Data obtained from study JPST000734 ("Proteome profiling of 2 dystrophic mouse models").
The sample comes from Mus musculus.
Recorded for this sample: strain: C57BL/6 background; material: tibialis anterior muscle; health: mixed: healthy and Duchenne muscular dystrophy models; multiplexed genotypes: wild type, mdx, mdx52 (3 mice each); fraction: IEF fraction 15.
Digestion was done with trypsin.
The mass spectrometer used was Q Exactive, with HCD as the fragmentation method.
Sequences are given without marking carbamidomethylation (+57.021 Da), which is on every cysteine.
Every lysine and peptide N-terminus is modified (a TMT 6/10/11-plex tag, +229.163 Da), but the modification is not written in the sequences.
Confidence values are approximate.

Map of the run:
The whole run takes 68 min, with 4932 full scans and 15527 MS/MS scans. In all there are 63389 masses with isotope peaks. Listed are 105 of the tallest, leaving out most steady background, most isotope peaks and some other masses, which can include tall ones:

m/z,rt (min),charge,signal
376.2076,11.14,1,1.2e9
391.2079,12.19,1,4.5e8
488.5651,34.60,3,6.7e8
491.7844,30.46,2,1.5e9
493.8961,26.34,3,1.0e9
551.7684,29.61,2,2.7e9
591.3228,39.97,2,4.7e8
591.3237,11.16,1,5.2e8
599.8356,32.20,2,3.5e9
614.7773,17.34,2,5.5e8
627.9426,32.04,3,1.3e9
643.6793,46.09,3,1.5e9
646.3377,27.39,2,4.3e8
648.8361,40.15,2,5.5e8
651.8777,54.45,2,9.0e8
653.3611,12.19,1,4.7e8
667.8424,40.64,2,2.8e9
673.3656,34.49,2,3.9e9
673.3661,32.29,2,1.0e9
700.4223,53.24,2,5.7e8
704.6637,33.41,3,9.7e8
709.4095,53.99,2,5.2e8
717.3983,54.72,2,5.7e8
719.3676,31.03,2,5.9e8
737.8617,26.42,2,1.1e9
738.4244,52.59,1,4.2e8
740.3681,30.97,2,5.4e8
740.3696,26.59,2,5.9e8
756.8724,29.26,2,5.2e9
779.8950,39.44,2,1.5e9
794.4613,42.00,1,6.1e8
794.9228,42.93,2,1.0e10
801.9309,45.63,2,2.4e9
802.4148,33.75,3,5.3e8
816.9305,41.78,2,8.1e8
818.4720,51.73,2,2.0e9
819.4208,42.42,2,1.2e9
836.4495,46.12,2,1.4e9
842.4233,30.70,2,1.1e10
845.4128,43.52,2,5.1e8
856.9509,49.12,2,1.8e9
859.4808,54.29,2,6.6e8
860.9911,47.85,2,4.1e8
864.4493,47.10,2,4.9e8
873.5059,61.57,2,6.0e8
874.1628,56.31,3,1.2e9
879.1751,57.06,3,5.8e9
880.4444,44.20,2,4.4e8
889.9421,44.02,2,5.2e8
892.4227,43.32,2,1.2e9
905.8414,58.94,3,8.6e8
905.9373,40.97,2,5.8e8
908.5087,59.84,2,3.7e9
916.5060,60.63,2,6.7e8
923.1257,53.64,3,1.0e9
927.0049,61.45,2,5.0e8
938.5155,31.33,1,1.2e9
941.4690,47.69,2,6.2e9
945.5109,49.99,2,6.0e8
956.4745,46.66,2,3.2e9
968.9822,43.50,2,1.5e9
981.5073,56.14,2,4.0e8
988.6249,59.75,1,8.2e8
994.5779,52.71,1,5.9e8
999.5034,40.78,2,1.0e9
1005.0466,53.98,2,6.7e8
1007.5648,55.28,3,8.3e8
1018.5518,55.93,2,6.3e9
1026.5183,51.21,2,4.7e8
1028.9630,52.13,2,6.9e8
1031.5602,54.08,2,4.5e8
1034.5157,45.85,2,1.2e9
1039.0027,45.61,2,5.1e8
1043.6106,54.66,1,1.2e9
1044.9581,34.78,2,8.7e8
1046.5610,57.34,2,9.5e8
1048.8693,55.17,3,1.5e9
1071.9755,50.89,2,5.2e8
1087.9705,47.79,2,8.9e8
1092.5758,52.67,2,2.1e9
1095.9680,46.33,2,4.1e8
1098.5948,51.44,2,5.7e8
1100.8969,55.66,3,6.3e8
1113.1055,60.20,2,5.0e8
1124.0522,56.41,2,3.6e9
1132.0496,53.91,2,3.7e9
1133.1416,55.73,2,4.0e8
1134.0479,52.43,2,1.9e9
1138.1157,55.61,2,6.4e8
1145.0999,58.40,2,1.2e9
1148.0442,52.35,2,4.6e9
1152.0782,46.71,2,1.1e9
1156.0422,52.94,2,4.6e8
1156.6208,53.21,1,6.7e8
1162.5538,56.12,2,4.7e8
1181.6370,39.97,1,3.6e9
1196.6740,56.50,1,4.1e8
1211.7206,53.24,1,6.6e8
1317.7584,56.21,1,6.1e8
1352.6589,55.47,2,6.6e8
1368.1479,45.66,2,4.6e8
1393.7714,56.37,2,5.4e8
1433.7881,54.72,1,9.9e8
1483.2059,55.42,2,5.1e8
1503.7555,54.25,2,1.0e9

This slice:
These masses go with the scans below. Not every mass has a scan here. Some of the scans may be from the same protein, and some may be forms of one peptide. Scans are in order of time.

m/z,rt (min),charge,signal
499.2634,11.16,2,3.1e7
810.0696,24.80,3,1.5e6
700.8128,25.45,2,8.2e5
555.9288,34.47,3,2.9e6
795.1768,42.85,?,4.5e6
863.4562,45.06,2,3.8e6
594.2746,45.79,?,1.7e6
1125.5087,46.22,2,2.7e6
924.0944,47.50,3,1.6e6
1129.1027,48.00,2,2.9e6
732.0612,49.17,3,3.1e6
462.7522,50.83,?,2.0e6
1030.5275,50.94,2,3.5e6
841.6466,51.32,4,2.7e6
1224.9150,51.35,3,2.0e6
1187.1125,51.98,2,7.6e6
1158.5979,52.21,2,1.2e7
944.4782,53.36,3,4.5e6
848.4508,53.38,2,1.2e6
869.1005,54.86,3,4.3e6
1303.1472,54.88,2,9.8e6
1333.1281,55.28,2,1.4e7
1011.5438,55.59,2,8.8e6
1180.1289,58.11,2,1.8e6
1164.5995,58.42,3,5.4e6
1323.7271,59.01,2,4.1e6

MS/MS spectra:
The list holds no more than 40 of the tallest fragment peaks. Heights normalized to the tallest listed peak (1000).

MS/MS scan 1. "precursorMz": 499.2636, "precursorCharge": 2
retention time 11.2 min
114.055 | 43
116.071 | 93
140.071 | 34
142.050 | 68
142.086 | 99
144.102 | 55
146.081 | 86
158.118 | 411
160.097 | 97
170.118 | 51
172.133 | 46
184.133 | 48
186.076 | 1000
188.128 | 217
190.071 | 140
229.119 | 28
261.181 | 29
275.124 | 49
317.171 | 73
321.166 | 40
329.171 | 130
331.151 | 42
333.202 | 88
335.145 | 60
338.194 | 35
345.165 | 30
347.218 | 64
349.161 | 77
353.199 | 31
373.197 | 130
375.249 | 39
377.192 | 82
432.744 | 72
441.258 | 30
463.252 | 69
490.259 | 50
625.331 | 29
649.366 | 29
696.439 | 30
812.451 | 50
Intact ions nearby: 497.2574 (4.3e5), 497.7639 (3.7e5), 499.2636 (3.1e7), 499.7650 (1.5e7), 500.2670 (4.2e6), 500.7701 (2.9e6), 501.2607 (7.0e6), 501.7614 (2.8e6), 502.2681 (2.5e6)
Candidates: unknown

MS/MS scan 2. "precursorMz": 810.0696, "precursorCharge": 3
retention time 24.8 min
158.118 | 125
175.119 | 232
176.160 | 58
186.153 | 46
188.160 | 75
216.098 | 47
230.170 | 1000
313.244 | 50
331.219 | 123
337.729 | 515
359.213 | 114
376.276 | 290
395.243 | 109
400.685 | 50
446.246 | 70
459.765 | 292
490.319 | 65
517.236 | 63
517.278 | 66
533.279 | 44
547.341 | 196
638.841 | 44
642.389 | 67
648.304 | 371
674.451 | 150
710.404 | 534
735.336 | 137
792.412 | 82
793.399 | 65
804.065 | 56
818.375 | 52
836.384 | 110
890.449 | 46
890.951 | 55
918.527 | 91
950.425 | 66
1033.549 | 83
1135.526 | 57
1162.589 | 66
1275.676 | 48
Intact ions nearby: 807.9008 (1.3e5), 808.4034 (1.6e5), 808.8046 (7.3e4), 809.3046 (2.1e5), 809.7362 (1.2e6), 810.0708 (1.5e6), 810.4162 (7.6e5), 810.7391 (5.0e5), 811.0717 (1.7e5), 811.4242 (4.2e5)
Candidates:
#1 ESSDSTNTTIEDEDAKAR picked at isotope +1 - 99%
Ion assignments:
175.119  y1+
674.451  y4+
337.729  y4++
395.243  y5++
918.527  y6+
459.765  y6++
1033.549  y7+
517.278  y7++
1162.589  y8+
1275.676  y9+
890.449  y14++
359.213  b1+
446.246  b2+
533.279  b3+
648.304  b4+
735.336  b5+
836.384  b6+
950.425  b7+
818.375  b6-H2O+
331.219  a1+
804.065  prec-NH3+++
216.098  TN internal
230.170  cleaved tag
890.951  y14++ iso1

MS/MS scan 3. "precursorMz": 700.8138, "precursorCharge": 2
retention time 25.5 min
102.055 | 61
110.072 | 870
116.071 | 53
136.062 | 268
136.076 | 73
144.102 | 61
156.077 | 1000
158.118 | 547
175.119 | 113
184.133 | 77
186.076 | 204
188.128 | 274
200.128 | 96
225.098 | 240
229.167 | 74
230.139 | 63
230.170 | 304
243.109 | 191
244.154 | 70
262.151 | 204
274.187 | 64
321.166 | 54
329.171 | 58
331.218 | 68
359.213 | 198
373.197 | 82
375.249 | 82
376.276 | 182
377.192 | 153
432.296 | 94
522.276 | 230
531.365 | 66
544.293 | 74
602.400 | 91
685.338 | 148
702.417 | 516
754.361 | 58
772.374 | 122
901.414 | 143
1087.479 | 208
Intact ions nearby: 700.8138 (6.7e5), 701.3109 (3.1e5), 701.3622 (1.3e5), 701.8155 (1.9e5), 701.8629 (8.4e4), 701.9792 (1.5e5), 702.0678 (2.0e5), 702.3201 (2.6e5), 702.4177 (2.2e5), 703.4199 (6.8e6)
Candidates:
#1 EYYSEADASH - 99%
Ion assignments:
156.077  y1+
243.109  y2+
359.213  b1+
522.276  b2+
685.338  b3+
772.374  b4+
901.414  b5+
1087.479  b7+
225.098  y2-H2O+
754.361  b4-H2O+
331.218  a1+
102.055  E immonium
110.072  H immonium
136.076  Y immonium
230.170  cleaved tag

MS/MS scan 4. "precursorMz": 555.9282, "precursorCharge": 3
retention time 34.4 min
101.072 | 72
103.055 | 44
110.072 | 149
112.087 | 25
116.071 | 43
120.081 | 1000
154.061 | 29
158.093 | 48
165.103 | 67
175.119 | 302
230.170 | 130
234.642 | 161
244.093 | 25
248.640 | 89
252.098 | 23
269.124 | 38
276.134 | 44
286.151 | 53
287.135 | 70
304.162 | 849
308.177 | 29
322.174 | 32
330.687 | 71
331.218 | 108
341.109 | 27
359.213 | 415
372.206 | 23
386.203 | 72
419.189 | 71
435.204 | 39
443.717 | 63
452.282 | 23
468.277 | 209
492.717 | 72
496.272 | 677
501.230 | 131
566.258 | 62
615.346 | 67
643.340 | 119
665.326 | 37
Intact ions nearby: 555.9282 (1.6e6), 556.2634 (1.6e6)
Candidates:
#1 EHFQDDVFN[+0.9840]ER - 99%
Ion assignments:
175.119  y1+
304.162  y2+
419.189  y3+
566.258  y4+
665.326  y5+
359.213  b1+
496.272  b2+
248.640  b2++
643.340  b3+
322.174  b3++
386.203  b4++
443.717  b5++
501.230  b6++
158.093  y1-NH3+
286.151  y2-H2O+
287.135  y2-NH3+
435.204  b5-NH3++
492.717  b6-NH3++
331.218  a1+
468.277  a2+
615.346  a3+
244.093  QD internal
276.134  FQ internal
101.072  Q immonium
110.072  H immonium
112.087  R-NH3 immonium
120.081  F immonium
230.170  cleaved tag

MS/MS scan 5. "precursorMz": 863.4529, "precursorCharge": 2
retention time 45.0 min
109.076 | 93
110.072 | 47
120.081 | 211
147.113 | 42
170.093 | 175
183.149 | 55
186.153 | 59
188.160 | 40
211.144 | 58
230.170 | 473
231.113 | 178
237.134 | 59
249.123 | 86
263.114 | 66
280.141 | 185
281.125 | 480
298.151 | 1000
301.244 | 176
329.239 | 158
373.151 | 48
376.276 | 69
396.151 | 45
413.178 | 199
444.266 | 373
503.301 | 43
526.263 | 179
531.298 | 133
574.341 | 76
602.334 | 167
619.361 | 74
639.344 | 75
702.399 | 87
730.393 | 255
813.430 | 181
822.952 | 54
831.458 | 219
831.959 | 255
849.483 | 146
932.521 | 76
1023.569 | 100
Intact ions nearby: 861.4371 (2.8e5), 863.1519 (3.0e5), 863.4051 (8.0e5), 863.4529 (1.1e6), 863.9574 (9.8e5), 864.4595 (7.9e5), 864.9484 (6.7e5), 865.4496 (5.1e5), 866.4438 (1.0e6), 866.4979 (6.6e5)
Candidates: no confident match

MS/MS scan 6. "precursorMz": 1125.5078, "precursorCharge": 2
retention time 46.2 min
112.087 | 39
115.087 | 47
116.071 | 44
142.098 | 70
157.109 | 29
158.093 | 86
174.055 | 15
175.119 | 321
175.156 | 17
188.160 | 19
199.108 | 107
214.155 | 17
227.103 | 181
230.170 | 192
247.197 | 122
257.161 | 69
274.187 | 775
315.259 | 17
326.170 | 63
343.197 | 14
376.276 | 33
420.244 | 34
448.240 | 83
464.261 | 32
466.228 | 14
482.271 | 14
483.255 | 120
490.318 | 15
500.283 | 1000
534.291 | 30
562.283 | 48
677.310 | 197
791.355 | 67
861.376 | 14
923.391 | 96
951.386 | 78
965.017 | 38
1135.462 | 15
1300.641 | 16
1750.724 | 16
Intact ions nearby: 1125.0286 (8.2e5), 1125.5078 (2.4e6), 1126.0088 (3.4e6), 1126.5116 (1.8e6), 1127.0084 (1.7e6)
Candidates:
#1 W[+31.9898]NDNCPSWNTVDPEVR - 90%
Ion assignments:
175.119  y1+
274.187  y2+
500.283  y4+
448.240  b1+
562.283  b2+
677.310  b3+
791.355  b4+
951.386  b5+
1135.462  b7+
1750.724  b12+
157.109  y1-H2O+
158.093  y1-NH3+
257.161  y2-NH3+
482.271  y4-H2O+
483.255  y4-NH3+
420.244  a1+
534.291  a2+
923.391  a5+
199.108  PE-CO internal
227.103  PE internal
326.170  PEV internal
112.087  R-NH3 immonium
230.170  cleaved tag

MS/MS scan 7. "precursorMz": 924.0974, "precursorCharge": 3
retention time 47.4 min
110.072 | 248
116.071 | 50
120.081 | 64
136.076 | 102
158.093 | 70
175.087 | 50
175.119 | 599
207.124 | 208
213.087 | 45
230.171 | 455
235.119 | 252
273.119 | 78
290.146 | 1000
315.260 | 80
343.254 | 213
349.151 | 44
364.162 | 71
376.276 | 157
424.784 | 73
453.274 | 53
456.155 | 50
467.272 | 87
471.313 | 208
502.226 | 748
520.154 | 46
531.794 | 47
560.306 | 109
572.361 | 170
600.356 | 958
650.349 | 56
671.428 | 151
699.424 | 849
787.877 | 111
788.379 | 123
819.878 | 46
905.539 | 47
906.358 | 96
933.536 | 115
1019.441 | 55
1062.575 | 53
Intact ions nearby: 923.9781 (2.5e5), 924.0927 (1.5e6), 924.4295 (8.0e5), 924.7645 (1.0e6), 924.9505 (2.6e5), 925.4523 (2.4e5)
Candidates:
#1 LQEVPHEGPM[+15.9949]CDLLW[+15.9949]SDPDDR - 65%
#2 LQEVPHEGP[+15.9949]MCDLLW[+15.9949]SDPDDR - 5%
#3 another sequence or form - 30%
Ion assignments under the best match:
175.119  y1+
290.146  y2+
502.226  y4+
906.358  y7+
1019.441  y8+
343.254  b1+
471.313  b2+
600.356  b3+
699.424  b4+
933.536  b6+
467.272  b6++
1062.575  b7+
531.794  b7++
560.306  b8++
819.878  b12++
158.093  y1-NH3+
273.119  y2-NH3+
315.260  a1+
572.361  a3+
671.428  a4+
905.539  a6+
207.124  PH-CO internal
213.087  DP internal
235.119  PH internal
364.162  PHE internal
520.154  PM[+15.9949]CD internal
110.072  H immonium
230.171  cleaved tag

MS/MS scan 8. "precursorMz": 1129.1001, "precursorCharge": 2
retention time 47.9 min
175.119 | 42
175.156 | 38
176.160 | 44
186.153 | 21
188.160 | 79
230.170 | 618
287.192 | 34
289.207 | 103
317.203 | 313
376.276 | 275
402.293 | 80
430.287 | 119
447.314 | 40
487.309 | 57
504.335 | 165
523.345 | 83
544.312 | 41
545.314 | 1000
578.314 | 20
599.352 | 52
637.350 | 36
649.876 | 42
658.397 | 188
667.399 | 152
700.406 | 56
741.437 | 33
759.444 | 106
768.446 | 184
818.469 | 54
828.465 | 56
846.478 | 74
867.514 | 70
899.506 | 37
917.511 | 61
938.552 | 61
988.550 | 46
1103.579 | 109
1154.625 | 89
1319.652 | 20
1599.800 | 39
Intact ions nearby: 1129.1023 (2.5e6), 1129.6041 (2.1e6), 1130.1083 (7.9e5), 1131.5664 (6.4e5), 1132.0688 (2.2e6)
Candidates:
#1 SIDITSAADSEAVTYQK - 99%
Ion assignments:
376.276  y1+
504.335  y2+
667.399  y3+
768.446  y4+
867.514  y5+
938.552  y6+
1154.625  y8+
1599.800  y13+
317.203  b1+
430.287  b2+
545.314  b3+
658.397  b4+
759.444  b5+
846.478  b6+
917.511  b7+
988.550  b8+
1103.579  b9+
1319.652  b11+
487.309  y2-NH3+
741.437  b5-H2O+
828.465  b6-H2O+
899.506  b7-H2O+
289.207  a1+
402.293  a2+
230.170  cleaved tag

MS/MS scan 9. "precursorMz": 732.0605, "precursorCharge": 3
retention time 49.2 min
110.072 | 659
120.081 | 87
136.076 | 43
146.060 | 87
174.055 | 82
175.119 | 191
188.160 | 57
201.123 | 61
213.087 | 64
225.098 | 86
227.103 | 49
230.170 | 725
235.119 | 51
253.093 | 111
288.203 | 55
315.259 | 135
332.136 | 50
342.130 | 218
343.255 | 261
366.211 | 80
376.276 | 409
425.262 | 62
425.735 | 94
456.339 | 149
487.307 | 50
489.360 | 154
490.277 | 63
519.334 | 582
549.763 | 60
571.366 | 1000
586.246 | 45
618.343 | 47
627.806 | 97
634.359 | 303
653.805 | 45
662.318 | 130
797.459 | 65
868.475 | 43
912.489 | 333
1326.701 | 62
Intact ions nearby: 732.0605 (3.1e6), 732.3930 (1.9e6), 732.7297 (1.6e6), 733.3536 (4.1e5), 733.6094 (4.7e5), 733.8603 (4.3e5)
Candidates:
#1 LLDPEDISVDHPDE[+14.0157]K - 90%
Ion assignments:
376.276  y1+
519.334  y2+
634.359  y3+
366.211  y4++
868.475  y5+
343.255  b1+
456.339  b2+
571.366  b3+
797.459  b5+
912.489  b6+
1326.701  b10+
425.735  y5-H2O++
315.259  a1+
201.123  IS internal
213.087  DP internal
225.098  DH-CO internal
227.103  PE internal
235.119  HP internal
253.093  DH internal
342.130  DPE internal
110.072  H immonium
230.170  cleaved tag

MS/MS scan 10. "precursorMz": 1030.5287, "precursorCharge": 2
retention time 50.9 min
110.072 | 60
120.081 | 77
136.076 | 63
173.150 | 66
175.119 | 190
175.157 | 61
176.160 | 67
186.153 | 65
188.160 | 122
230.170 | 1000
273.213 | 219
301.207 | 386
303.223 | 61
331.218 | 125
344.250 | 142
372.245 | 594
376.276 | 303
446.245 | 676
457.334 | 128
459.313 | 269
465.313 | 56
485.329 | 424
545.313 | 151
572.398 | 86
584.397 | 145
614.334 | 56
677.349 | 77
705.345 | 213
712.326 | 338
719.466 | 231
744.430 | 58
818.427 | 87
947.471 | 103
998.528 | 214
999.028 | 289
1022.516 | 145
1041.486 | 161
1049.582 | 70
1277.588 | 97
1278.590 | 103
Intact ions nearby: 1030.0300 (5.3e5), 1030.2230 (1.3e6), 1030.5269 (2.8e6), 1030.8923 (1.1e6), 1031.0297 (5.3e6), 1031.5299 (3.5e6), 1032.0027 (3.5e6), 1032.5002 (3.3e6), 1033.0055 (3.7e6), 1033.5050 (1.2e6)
Candidates:
#1 TDVCLESQDFLM[+15.9949]K - 99%
Ion assignments:
376.276  y1+
331.218  b1+
446.245  b2+
545.313  b3+
705.345  b4+
818.427  b5+
947.471  b6+
1277.588  b9+
459.313  y2-CH4SO+
572.398  y3-CH4SO+
719.466  y4-CH4SO+
1049.582  y7-CH4SO+
303.223  a1+
677.349  a4+
998.528  prec-CH4SO++
120.081  F immonium
230.170  cleaved tag
999.028  prec-CH4SO++ iso1
1278.590  b9+ iso1

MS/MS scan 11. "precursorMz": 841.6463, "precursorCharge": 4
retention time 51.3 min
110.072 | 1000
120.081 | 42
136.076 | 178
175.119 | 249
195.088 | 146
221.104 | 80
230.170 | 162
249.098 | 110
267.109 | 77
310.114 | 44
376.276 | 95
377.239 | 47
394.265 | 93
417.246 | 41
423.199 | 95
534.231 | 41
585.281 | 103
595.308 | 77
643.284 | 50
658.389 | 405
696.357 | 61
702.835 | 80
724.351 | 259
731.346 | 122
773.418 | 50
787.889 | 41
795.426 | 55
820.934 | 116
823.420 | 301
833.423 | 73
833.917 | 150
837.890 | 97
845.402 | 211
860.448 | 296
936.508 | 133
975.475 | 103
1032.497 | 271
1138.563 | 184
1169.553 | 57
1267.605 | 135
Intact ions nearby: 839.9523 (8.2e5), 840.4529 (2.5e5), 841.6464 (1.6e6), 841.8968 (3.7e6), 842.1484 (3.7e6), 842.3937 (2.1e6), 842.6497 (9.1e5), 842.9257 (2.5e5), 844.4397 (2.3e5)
Candidates:
#1 FW[+31.9898]EVISDEHGIDPTGSYHGDSDLQLER - 90%
Ion assignments:
175.119  y1+
417.246  y3+
658.389  y5+
773.418  y6+
860.448  y7+
975.475  y8+
1032.497  y9+
1169.553  y10+
585.281  y10++
837.890  y15++
377.239  b1+
595.308  b2+
724.351  b3+
823.420  b4+
936.508  b5+
1138.563  b7+
1267.605  b8+
702.835  b9++
731.346  b10++
787.889  b11++
845.402  b12++
696.357  a3+
795.426  a4+
195.088  HG internal
249.098  EH-H2O internal
267.109  EH internal
310.114  HGD internal
423.199  HGID internal
643.284  PTGSYH internal
110.072  H immonium
120.081  F immonium
136.076  Y immonium
230.170  cleaved tag

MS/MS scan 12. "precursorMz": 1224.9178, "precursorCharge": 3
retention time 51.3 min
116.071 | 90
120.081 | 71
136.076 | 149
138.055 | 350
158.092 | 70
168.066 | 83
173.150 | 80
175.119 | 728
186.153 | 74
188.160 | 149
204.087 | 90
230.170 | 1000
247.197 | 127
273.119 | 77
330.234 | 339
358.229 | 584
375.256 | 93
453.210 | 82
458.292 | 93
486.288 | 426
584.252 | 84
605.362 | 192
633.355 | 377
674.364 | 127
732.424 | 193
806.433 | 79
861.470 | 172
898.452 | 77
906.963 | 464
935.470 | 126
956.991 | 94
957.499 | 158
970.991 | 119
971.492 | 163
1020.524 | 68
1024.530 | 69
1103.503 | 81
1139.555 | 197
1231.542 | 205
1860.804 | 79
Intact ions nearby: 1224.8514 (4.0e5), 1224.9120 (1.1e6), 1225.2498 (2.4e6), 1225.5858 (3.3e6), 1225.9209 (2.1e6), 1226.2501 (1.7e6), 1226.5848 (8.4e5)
Candidates:
#1 QQFVEYDKNSDGAVTWDEYNIQMYDR - 99%
Ion assignments:
175.119  y1+
453.210  y3+
584.252  y4+
1231.542  y9+
358.229  b1+
486.288  b2+
633.355  b3+
732.424  b4+
861.470  b5+
1024.530  b6+
1139.555  b7+
906.963  b11++
935.470  b12++
970.991  b13++
1020.524  b14++
158.092  y1-NH3+
273.119  y2-NH3+
898.452  b11-NH3++
330.234  a1+
458.292  a2+
605.362  a3+
674.364  DKNS internal
120.081  F immonium
136.076  Y immonium
230.170  cleaved tag
971.492  b13++ iso1

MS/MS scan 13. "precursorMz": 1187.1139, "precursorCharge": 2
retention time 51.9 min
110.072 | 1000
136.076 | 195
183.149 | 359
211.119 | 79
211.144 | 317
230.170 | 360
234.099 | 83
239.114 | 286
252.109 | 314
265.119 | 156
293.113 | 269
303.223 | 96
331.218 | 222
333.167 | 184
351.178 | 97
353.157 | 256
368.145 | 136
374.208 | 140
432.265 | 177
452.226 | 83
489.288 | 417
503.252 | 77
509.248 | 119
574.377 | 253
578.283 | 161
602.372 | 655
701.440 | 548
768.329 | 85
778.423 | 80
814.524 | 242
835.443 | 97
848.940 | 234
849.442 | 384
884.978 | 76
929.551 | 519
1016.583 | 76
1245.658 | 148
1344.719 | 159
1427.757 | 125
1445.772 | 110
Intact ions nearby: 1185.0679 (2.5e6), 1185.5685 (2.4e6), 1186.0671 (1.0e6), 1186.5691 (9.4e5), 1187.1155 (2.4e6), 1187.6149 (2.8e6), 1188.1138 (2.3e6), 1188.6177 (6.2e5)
Candidates:
#1 TTGIVLDSGDGVTHNVPIYEG - 99%
Ion assignments:
368.145  y3+
578.283  y5+
331.218  b1+
432.265  b2+
489.288  b3+
602.372  b4+
701.440  b5+
814.524  b6+
929.551  b7+
1016.583  b8+
1245.658  b11+
1344.719  b12+
1445.772  b13+
848.940  b15++
1427.757  b13-H2O+
303.223  a1+
574.377  a4+
183.149  PI-CO internal
211.119  TH-CO internal
211.144  PI internal
239.114  TH internal
252.109  HN internal
265.119  YE-CO internal
293.113  YE internal
351.178  HNV internal
353.157  THN internal
374.208  PIY internal
452.226  VTHN internal
503.252  PIYE internal
110.072  H immonium
136.076  Y immonium
230.170  cleaved tag
849.442  b15++ iso1

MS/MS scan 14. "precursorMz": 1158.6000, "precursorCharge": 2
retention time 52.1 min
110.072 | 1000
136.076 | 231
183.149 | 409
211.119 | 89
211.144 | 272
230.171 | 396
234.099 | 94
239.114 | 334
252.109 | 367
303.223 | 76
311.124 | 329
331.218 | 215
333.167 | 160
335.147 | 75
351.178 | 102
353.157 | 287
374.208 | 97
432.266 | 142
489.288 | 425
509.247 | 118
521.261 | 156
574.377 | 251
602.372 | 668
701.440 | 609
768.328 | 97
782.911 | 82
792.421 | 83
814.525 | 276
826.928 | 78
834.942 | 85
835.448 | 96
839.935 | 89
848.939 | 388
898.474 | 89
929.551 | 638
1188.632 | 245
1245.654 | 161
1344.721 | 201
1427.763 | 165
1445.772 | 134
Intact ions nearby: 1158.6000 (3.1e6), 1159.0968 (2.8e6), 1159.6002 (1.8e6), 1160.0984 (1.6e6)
Relative to scan 13, this peptide measures about 57.03 Da lighter. The peaks in common include scan 13's b4+, b5+, b6+, b7+, b11+, b12+, b13+ and b15++. Moved by the same mass: that scan's y3+ to 311.124 (y2+ here), y5+ to 521.261 (y4+ here).
Candidates:
#1 TTGIVLDSGDGVTHNVPIYE - 99%
Ion assignments:
311.124  y2+
521.261  y4+
331.218  b1+
432.266  b2+
489.288  b3+
602.372  b4+
701.440  b5+
814.525  b6+
929.551  b7+
1188.632  b10+
1245.654  b11+
1344.721  b12+
1445.772  b13+
848.939  b15++
898.474  b16++
1427.763  b13-H2O+
782.911  b14-H2O++
839.935  b15-H2O++
303.223  a1+
574.377  a4+
183.149  PI-CO internal
211.119  TH-CO internal
211.144  PI internal
239.114  TH internal
252.109  HN internal
335.147  THN-H2O internal
351.178  HNV internal
353.157  THN internal
374.208  PIY internal
110.072  H immonium
136.076  Y immonium
230.171  cleaved tag

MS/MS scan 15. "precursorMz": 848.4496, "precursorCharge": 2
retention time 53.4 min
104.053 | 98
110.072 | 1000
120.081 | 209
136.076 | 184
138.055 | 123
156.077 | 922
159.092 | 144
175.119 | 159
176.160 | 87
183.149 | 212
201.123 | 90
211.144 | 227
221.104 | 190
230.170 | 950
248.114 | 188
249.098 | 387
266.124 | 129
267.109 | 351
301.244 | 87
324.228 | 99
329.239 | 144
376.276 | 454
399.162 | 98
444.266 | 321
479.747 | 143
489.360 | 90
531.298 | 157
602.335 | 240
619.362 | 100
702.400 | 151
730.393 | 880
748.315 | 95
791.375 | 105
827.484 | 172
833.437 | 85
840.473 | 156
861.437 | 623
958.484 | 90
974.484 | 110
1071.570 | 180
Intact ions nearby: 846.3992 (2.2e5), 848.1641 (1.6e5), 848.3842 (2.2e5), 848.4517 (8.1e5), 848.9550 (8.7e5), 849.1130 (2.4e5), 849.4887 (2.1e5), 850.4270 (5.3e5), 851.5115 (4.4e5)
Candidates:
#1 VDSAQMPLILDQH - 99%
Ion assignments:
156.077  y1+
399.162  y3+
329.239  b1+
444.266  b2+
531.298  b3+
602.335  b4+
730.393  b5+
861.437  b6+
958.484  b7+
1071.570  b8+
266.124  y2-H2O+
267.109  y2-NH3+
301.244  a1+
702.400  a5+
833.437  a6+
183.149  PL-CO internal
211.144  PL internal
324.228  PLI internal
104.053  M immonium
110.072  H immonium
230.170  cleaved tag

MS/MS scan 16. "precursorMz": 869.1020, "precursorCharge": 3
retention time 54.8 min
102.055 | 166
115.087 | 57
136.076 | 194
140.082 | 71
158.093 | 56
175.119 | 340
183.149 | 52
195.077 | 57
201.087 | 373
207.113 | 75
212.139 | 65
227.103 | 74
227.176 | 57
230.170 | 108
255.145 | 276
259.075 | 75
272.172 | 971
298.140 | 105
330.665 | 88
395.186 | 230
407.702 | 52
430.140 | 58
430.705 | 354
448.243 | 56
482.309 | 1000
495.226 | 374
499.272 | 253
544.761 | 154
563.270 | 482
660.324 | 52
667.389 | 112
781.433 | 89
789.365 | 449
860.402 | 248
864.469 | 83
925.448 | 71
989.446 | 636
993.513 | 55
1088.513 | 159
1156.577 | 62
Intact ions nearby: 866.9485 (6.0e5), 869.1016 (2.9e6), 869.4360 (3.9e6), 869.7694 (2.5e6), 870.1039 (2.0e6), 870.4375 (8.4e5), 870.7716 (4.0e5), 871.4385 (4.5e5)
Candidates:
#1 AM[+15.9949]DPEAEVLLAYEM[+15.9949]NGQPLPR - 99%
Ion assignments:
175.119  y1+
272.172  y2+
482.309  y4+
667.389  y6+
781.433  y7+
448.243  b2+
563.270  b3+
660.324  b4+
789.365  b5+
860.402  b6+
989.446  b7+
1088.513  b8+
158.093  y1-NH3+
255.145  y2-NH3+
864.469  y8-CH4SO+
993.513  y9-CH4SO+
1156.577  y10-CH4SO+
499.272  b3-CH4SO+
925.448  b7-CH4SO+
201.087  EA internal
227.103  PE internal
227.176  LL internal
298.140  PEA internal
102.055  E immonium
136.076  Y immonium
230.170  cleaved tag

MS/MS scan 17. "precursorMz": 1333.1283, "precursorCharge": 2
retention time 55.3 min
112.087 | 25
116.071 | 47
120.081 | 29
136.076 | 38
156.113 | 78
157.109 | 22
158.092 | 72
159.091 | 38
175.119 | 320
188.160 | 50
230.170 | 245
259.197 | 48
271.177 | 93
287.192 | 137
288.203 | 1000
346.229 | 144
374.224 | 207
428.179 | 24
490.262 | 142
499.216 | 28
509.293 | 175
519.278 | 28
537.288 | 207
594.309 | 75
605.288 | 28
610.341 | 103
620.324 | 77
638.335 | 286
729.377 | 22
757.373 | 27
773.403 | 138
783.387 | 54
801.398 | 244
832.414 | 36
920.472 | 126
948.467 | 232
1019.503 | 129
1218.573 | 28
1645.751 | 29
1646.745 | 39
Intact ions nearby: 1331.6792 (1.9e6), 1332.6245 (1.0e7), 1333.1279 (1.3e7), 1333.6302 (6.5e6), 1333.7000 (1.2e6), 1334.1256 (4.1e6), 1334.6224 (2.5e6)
Candidates:
#1 GSYTYFAPSNEAWENLDSDIR picked at isotope +1 - 99%
Ion assignments:
175.119  y1+
288.203  y2+
490.262  y4+
605.288  y5+
832.414  y7+
1218.573  y10+
1645.751  y14+
287.192  b1+
374.224  b2+
537.288  b3+
638.335  b4+
801.398  b5+
948.467  b6+
1019.503  b7+
157.109  y1-H2O+
158.092  y1-NH3+
271.177  y2-NH3+
519.278  b3-H2O+
620.324  b4-H2O+
783.387  b5-H2O+
259.197  a1+
346.229  a2+
509.293  a3+
610.341  a4+
773.403  a5+
920.472  a6+
428.179  YTY internal
499.216  PSNEA internal
112.087  R-NH3 immonium
120.081  F immonium
136.076  Y immonium
159.091  W immonium
230.170  cleaved tag
1646.745  y14+ iso1

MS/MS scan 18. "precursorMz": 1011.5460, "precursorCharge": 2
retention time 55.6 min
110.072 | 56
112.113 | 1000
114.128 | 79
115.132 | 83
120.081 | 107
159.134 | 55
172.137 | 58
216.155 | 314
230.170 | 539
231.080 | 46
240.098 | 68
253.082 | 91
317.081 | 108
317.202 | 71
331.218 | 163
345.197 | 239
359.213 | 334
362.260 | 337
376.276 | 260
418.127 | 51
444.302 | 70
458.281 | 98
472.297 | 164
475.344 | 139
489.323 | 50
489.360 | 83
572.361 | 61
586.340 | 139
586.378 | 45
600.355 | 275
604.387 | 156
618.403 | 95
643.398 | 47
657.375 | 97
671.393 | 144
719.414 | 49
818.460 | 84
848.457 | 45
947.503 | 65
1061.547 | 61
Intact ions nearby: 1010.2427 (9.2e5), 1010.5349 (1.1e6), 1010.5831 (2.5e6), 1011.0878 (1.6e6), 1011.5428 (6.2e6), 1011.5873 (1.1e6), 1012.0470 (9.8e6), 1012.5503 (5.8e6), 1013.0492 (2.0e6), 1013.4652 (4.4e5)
Candidates:
#1 ELQAFENIEDDIK - 75%
#2 another sequence or form - 25%
Ion assignments:
376.276  y1+
489.360  y2+
604.387  y3+
719.414  y4+
848.457  y5+
359.213  b1+
472.297  b2+
600.355  b3+
671.393  b4+
818.460  b5+
947.503  b6+
1061.547  b7+
586.378  y3-H2O+
331.218  a1+
444.302  a2+
572.361  a3+
643.398  a4+
120.081  F immonium
230.170  cleaved tag

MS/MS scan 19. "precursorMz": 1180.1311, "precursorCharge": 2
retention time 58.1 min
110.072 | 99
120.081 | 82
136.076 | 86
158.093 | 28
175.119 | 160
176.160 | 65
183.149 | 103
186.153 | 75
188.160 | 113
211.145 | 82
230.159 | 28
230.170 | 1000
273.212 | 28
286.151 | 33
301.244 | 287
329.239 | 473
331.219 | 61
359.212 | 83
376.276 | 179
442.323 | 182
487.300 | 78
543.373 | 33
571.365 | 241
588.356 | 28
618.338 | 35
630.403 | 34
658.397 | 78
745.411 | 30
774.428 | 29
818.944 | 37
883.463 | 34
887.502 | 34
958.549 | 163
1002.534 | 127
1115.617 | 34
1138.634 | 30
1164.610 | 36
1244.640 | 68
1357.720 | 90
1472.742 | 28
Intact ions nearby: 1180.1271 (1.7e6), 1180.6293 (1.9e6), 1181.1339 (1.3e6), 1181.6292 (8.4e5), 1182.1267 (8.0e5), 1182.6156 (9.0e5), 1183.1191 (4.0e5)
Candidates:
#1 VIESTQDLGNDLAGVMALQR - 99%
Ion assignments:
175.119  y1+
487.300  y4+
618.338  y5+
774.428  y7+
958.549  y9+
1244.640  y12+
1357.720  y13+
1472.742  y14+
329.239  b1+
442.323  b2+
571.365  b3+
658.397  b4+
887.502  b6+
1002.534  b7+
1115.617  b8+
158.093  y1-NH3+
286.151  y2-NH3+
301.244  a1+
543.373  a3+
630.403  a4+
230.170  cleaved tag

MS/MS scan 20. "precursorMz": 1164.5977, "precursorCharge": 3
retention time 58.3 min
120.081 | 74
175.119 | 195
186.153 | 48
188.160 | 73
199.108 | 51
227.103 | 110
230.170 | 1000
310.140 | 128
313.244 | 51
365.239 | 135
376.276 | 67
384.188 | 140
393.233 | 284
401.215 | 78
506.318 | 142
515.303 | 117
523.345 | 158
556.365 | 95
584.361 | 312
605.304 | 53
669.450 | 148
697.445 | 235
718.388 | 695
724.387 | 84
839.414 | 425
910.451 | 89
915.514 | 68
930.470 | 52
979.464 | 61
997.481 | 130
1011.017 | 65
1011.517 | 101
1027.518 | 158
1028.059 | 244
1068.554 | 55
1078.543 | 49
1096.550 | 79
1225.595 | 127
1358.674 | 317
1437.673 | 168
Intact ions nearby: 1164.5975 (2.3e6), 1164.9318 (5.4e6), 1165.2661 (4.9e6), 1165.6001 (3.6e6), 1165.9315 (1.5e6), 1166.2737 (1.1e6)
Candidates:
#1 YLW[+31.9898]DASVEPDPEKIPSFPPDLGFPER - 90%
Ion assignments:
175.119  y1+
401.215  y3+
605.304  y5+
718.388  y6+
930.470  y8+
1027.518  y9+
1358.674  y12+
1028.059  y16++
393.233  b1+
506.318  b2+
724.387  b3+
839.414  b4+
910.451  b5+
997.481  b6+
1096.550  b7+
1225.595  b8+
1437.673  b10+
1011.017  b13++
384.188  y3-NH3+
979.464  b6-H2O+
1078.543  b7-H2O+
365.239  a1+
1068.554  a7+
199.108  EP-CO internal
227.103  EP internal
310.140  PDP internal
584.361  PEK internal
697.445  PEKI internal
120.081  F immonium
230.170  cleaved tag
1011.517  b13++ iso1

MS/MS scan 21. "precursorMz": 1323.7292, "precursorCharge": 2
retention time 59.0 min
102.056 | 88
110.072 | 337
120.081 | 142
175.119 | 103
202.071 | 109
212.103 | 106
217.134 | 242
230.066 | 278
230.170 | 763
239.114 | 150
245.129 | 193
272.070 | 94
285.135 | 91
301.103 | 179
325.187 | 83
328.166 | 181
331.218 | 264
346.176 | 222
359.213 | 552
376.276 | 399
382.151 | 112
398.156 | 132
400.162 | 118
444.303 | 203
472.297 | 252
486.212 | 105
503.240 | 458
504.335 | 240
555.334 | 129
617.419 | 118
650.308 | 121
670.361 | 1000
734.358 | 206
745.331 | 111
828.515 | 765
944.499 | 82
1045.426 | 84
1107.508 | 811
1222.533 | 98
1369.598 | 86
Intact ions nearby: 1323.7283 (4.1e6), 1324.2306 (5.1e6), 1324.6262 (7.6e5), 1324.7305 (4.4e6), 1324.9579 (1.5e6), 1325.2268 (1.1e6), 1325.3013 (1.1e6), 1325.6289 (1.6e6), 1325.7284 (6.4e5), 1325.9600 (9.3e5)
Candidates:
#1 EIM[+15.9949]DPLYGIAEVEIPNIQK - 90%
Ion assignments:
376.276  y1+
504.335  y2+
617.419  y3+
828.515  y5+
359.213  b1+
472.297  b2+
734.358  b4+
944.499  b6+
555.334  b3-CH4SO+
670.361  b4-CH4SO+
331.218  a1+
444.303  a2+
325.187  IPN internal
102.056  E immonium
230.170  cleaved tag

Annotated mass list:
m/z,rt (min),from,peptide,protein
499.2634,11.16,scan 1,no label,-
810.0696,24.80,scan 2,ESSDSTNTTIEDEDAKAR picked at isotope +1,Camk2b
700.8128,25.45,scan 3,EYYSEADASH,Camk2b (or a close relative)
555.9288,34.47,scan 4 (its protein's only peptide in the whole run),EHFQDDVFN[+0.9840]ER,Nampt (rests on one peptide)
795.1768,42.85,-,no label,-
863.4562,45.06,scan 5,no label,-
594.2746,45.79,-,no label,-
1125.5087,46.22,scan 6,W[+31.9898]NDNCPSWNTVDPEVR,Capn2
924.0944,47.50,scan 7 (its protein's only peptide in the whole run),LQEVPHEGPM[+15.9949]CDLLW[+15.9949]SDPDDR (uncertain),"Ppp2ca (or a close relative), if the peptide is right (rests on one peptide)"
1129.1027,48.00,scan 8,SIDITSAADSEAVTYQK,Capn2
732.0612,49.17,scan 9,LLDPEDISVDHPDE[+14.0157]K,Sptbn1
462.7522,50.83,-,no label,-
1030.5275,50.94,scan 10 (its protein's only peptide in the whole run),TDVCLESQDFLM[+15.9949]K,Xirp2 (rests on one peptide)
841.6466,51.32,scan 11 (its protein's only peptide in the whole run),FW[+31.9898]EVISDEHGIDPTGSYHGDSDLQLER,Tubb2a (or a close relative) (rests on one peptide)
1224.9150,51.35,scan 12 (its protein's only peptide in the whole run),QQFVEYDKNSDGAVTWDEYNIQMYDR,Rcn2 (rests on one peptide)
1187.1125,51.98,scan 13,TTGIVLDSGDGVTHNVPIYEG,Acta1 (or a close relative)
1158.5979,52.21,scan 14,TTGIVLDSGDGVTHNVPIYE,Acta1 (or a close relative)
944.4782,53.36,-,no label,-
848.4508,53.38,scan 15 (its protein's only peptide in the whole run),VDSAQMPLILDQH,Sgca (rests on one peptide)
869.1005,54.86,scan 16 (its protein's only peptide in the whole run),AM[+15.9949]DPEAEVLLAYEM[+15.9949]NGQPLPR,Suox (rests on one peptide)
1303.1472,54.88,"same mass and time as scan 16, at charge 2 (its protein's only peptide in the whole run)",AM[+15.9949]DPEAEVLLAYEM[+15.9949]NGQPLPR,Suox (rests on one peptide)
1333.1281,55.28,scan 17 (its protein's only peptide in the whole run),GSYTYFAPSNEAWENLDSDIR picked at isotope +1,Postn (rests on one peptide)
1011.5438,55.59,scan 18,ELQAFENIEDDIK (uncertain),-
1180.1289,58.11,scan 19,VIESTQDLGNDLAGVMALQR,Sptbn1
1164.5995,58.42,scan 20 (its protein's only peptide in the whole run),YLW[+31.9898]DASVEPDPEKIPSFPPDLGFPER,Ndufb7 (rests on one peptide)
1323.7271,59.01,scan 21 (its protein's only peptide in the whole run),EIM[+15.9949]DPLYGIAEVEIPNIQK,Arhgap17 (rests on one peptide)

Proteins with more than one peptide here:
- Scans 2 and 3: 2 peptides of Calcium/calmodulin-dependent protein kinase type II subunit beta (Camk2b, P28652). These scans cover residues 106-115 and 393-410 of its 542 residues. 1 of the peptides could also come from a close relative.
- Scans 6 and 8: 2 peptides of Calpain-2 catalytic subunit (Capn2, O08529). These scans cover residues 241-257 and 297-312 of its 700 residues.
- Scans 9 and 19: 2 peptides of Spectrin beta chain, non-erythrocytic 1 (Sptbn1, Q62261). These scans cover residues 250-264 and 977-996 of its 2363 residues.
- Scans 13 and 14: 2 peptides of Actin, alpha skeletal muscle (Acta1, P68134). These scans cover residues 150-170 of its 377 residues. Each could also come from a close relative.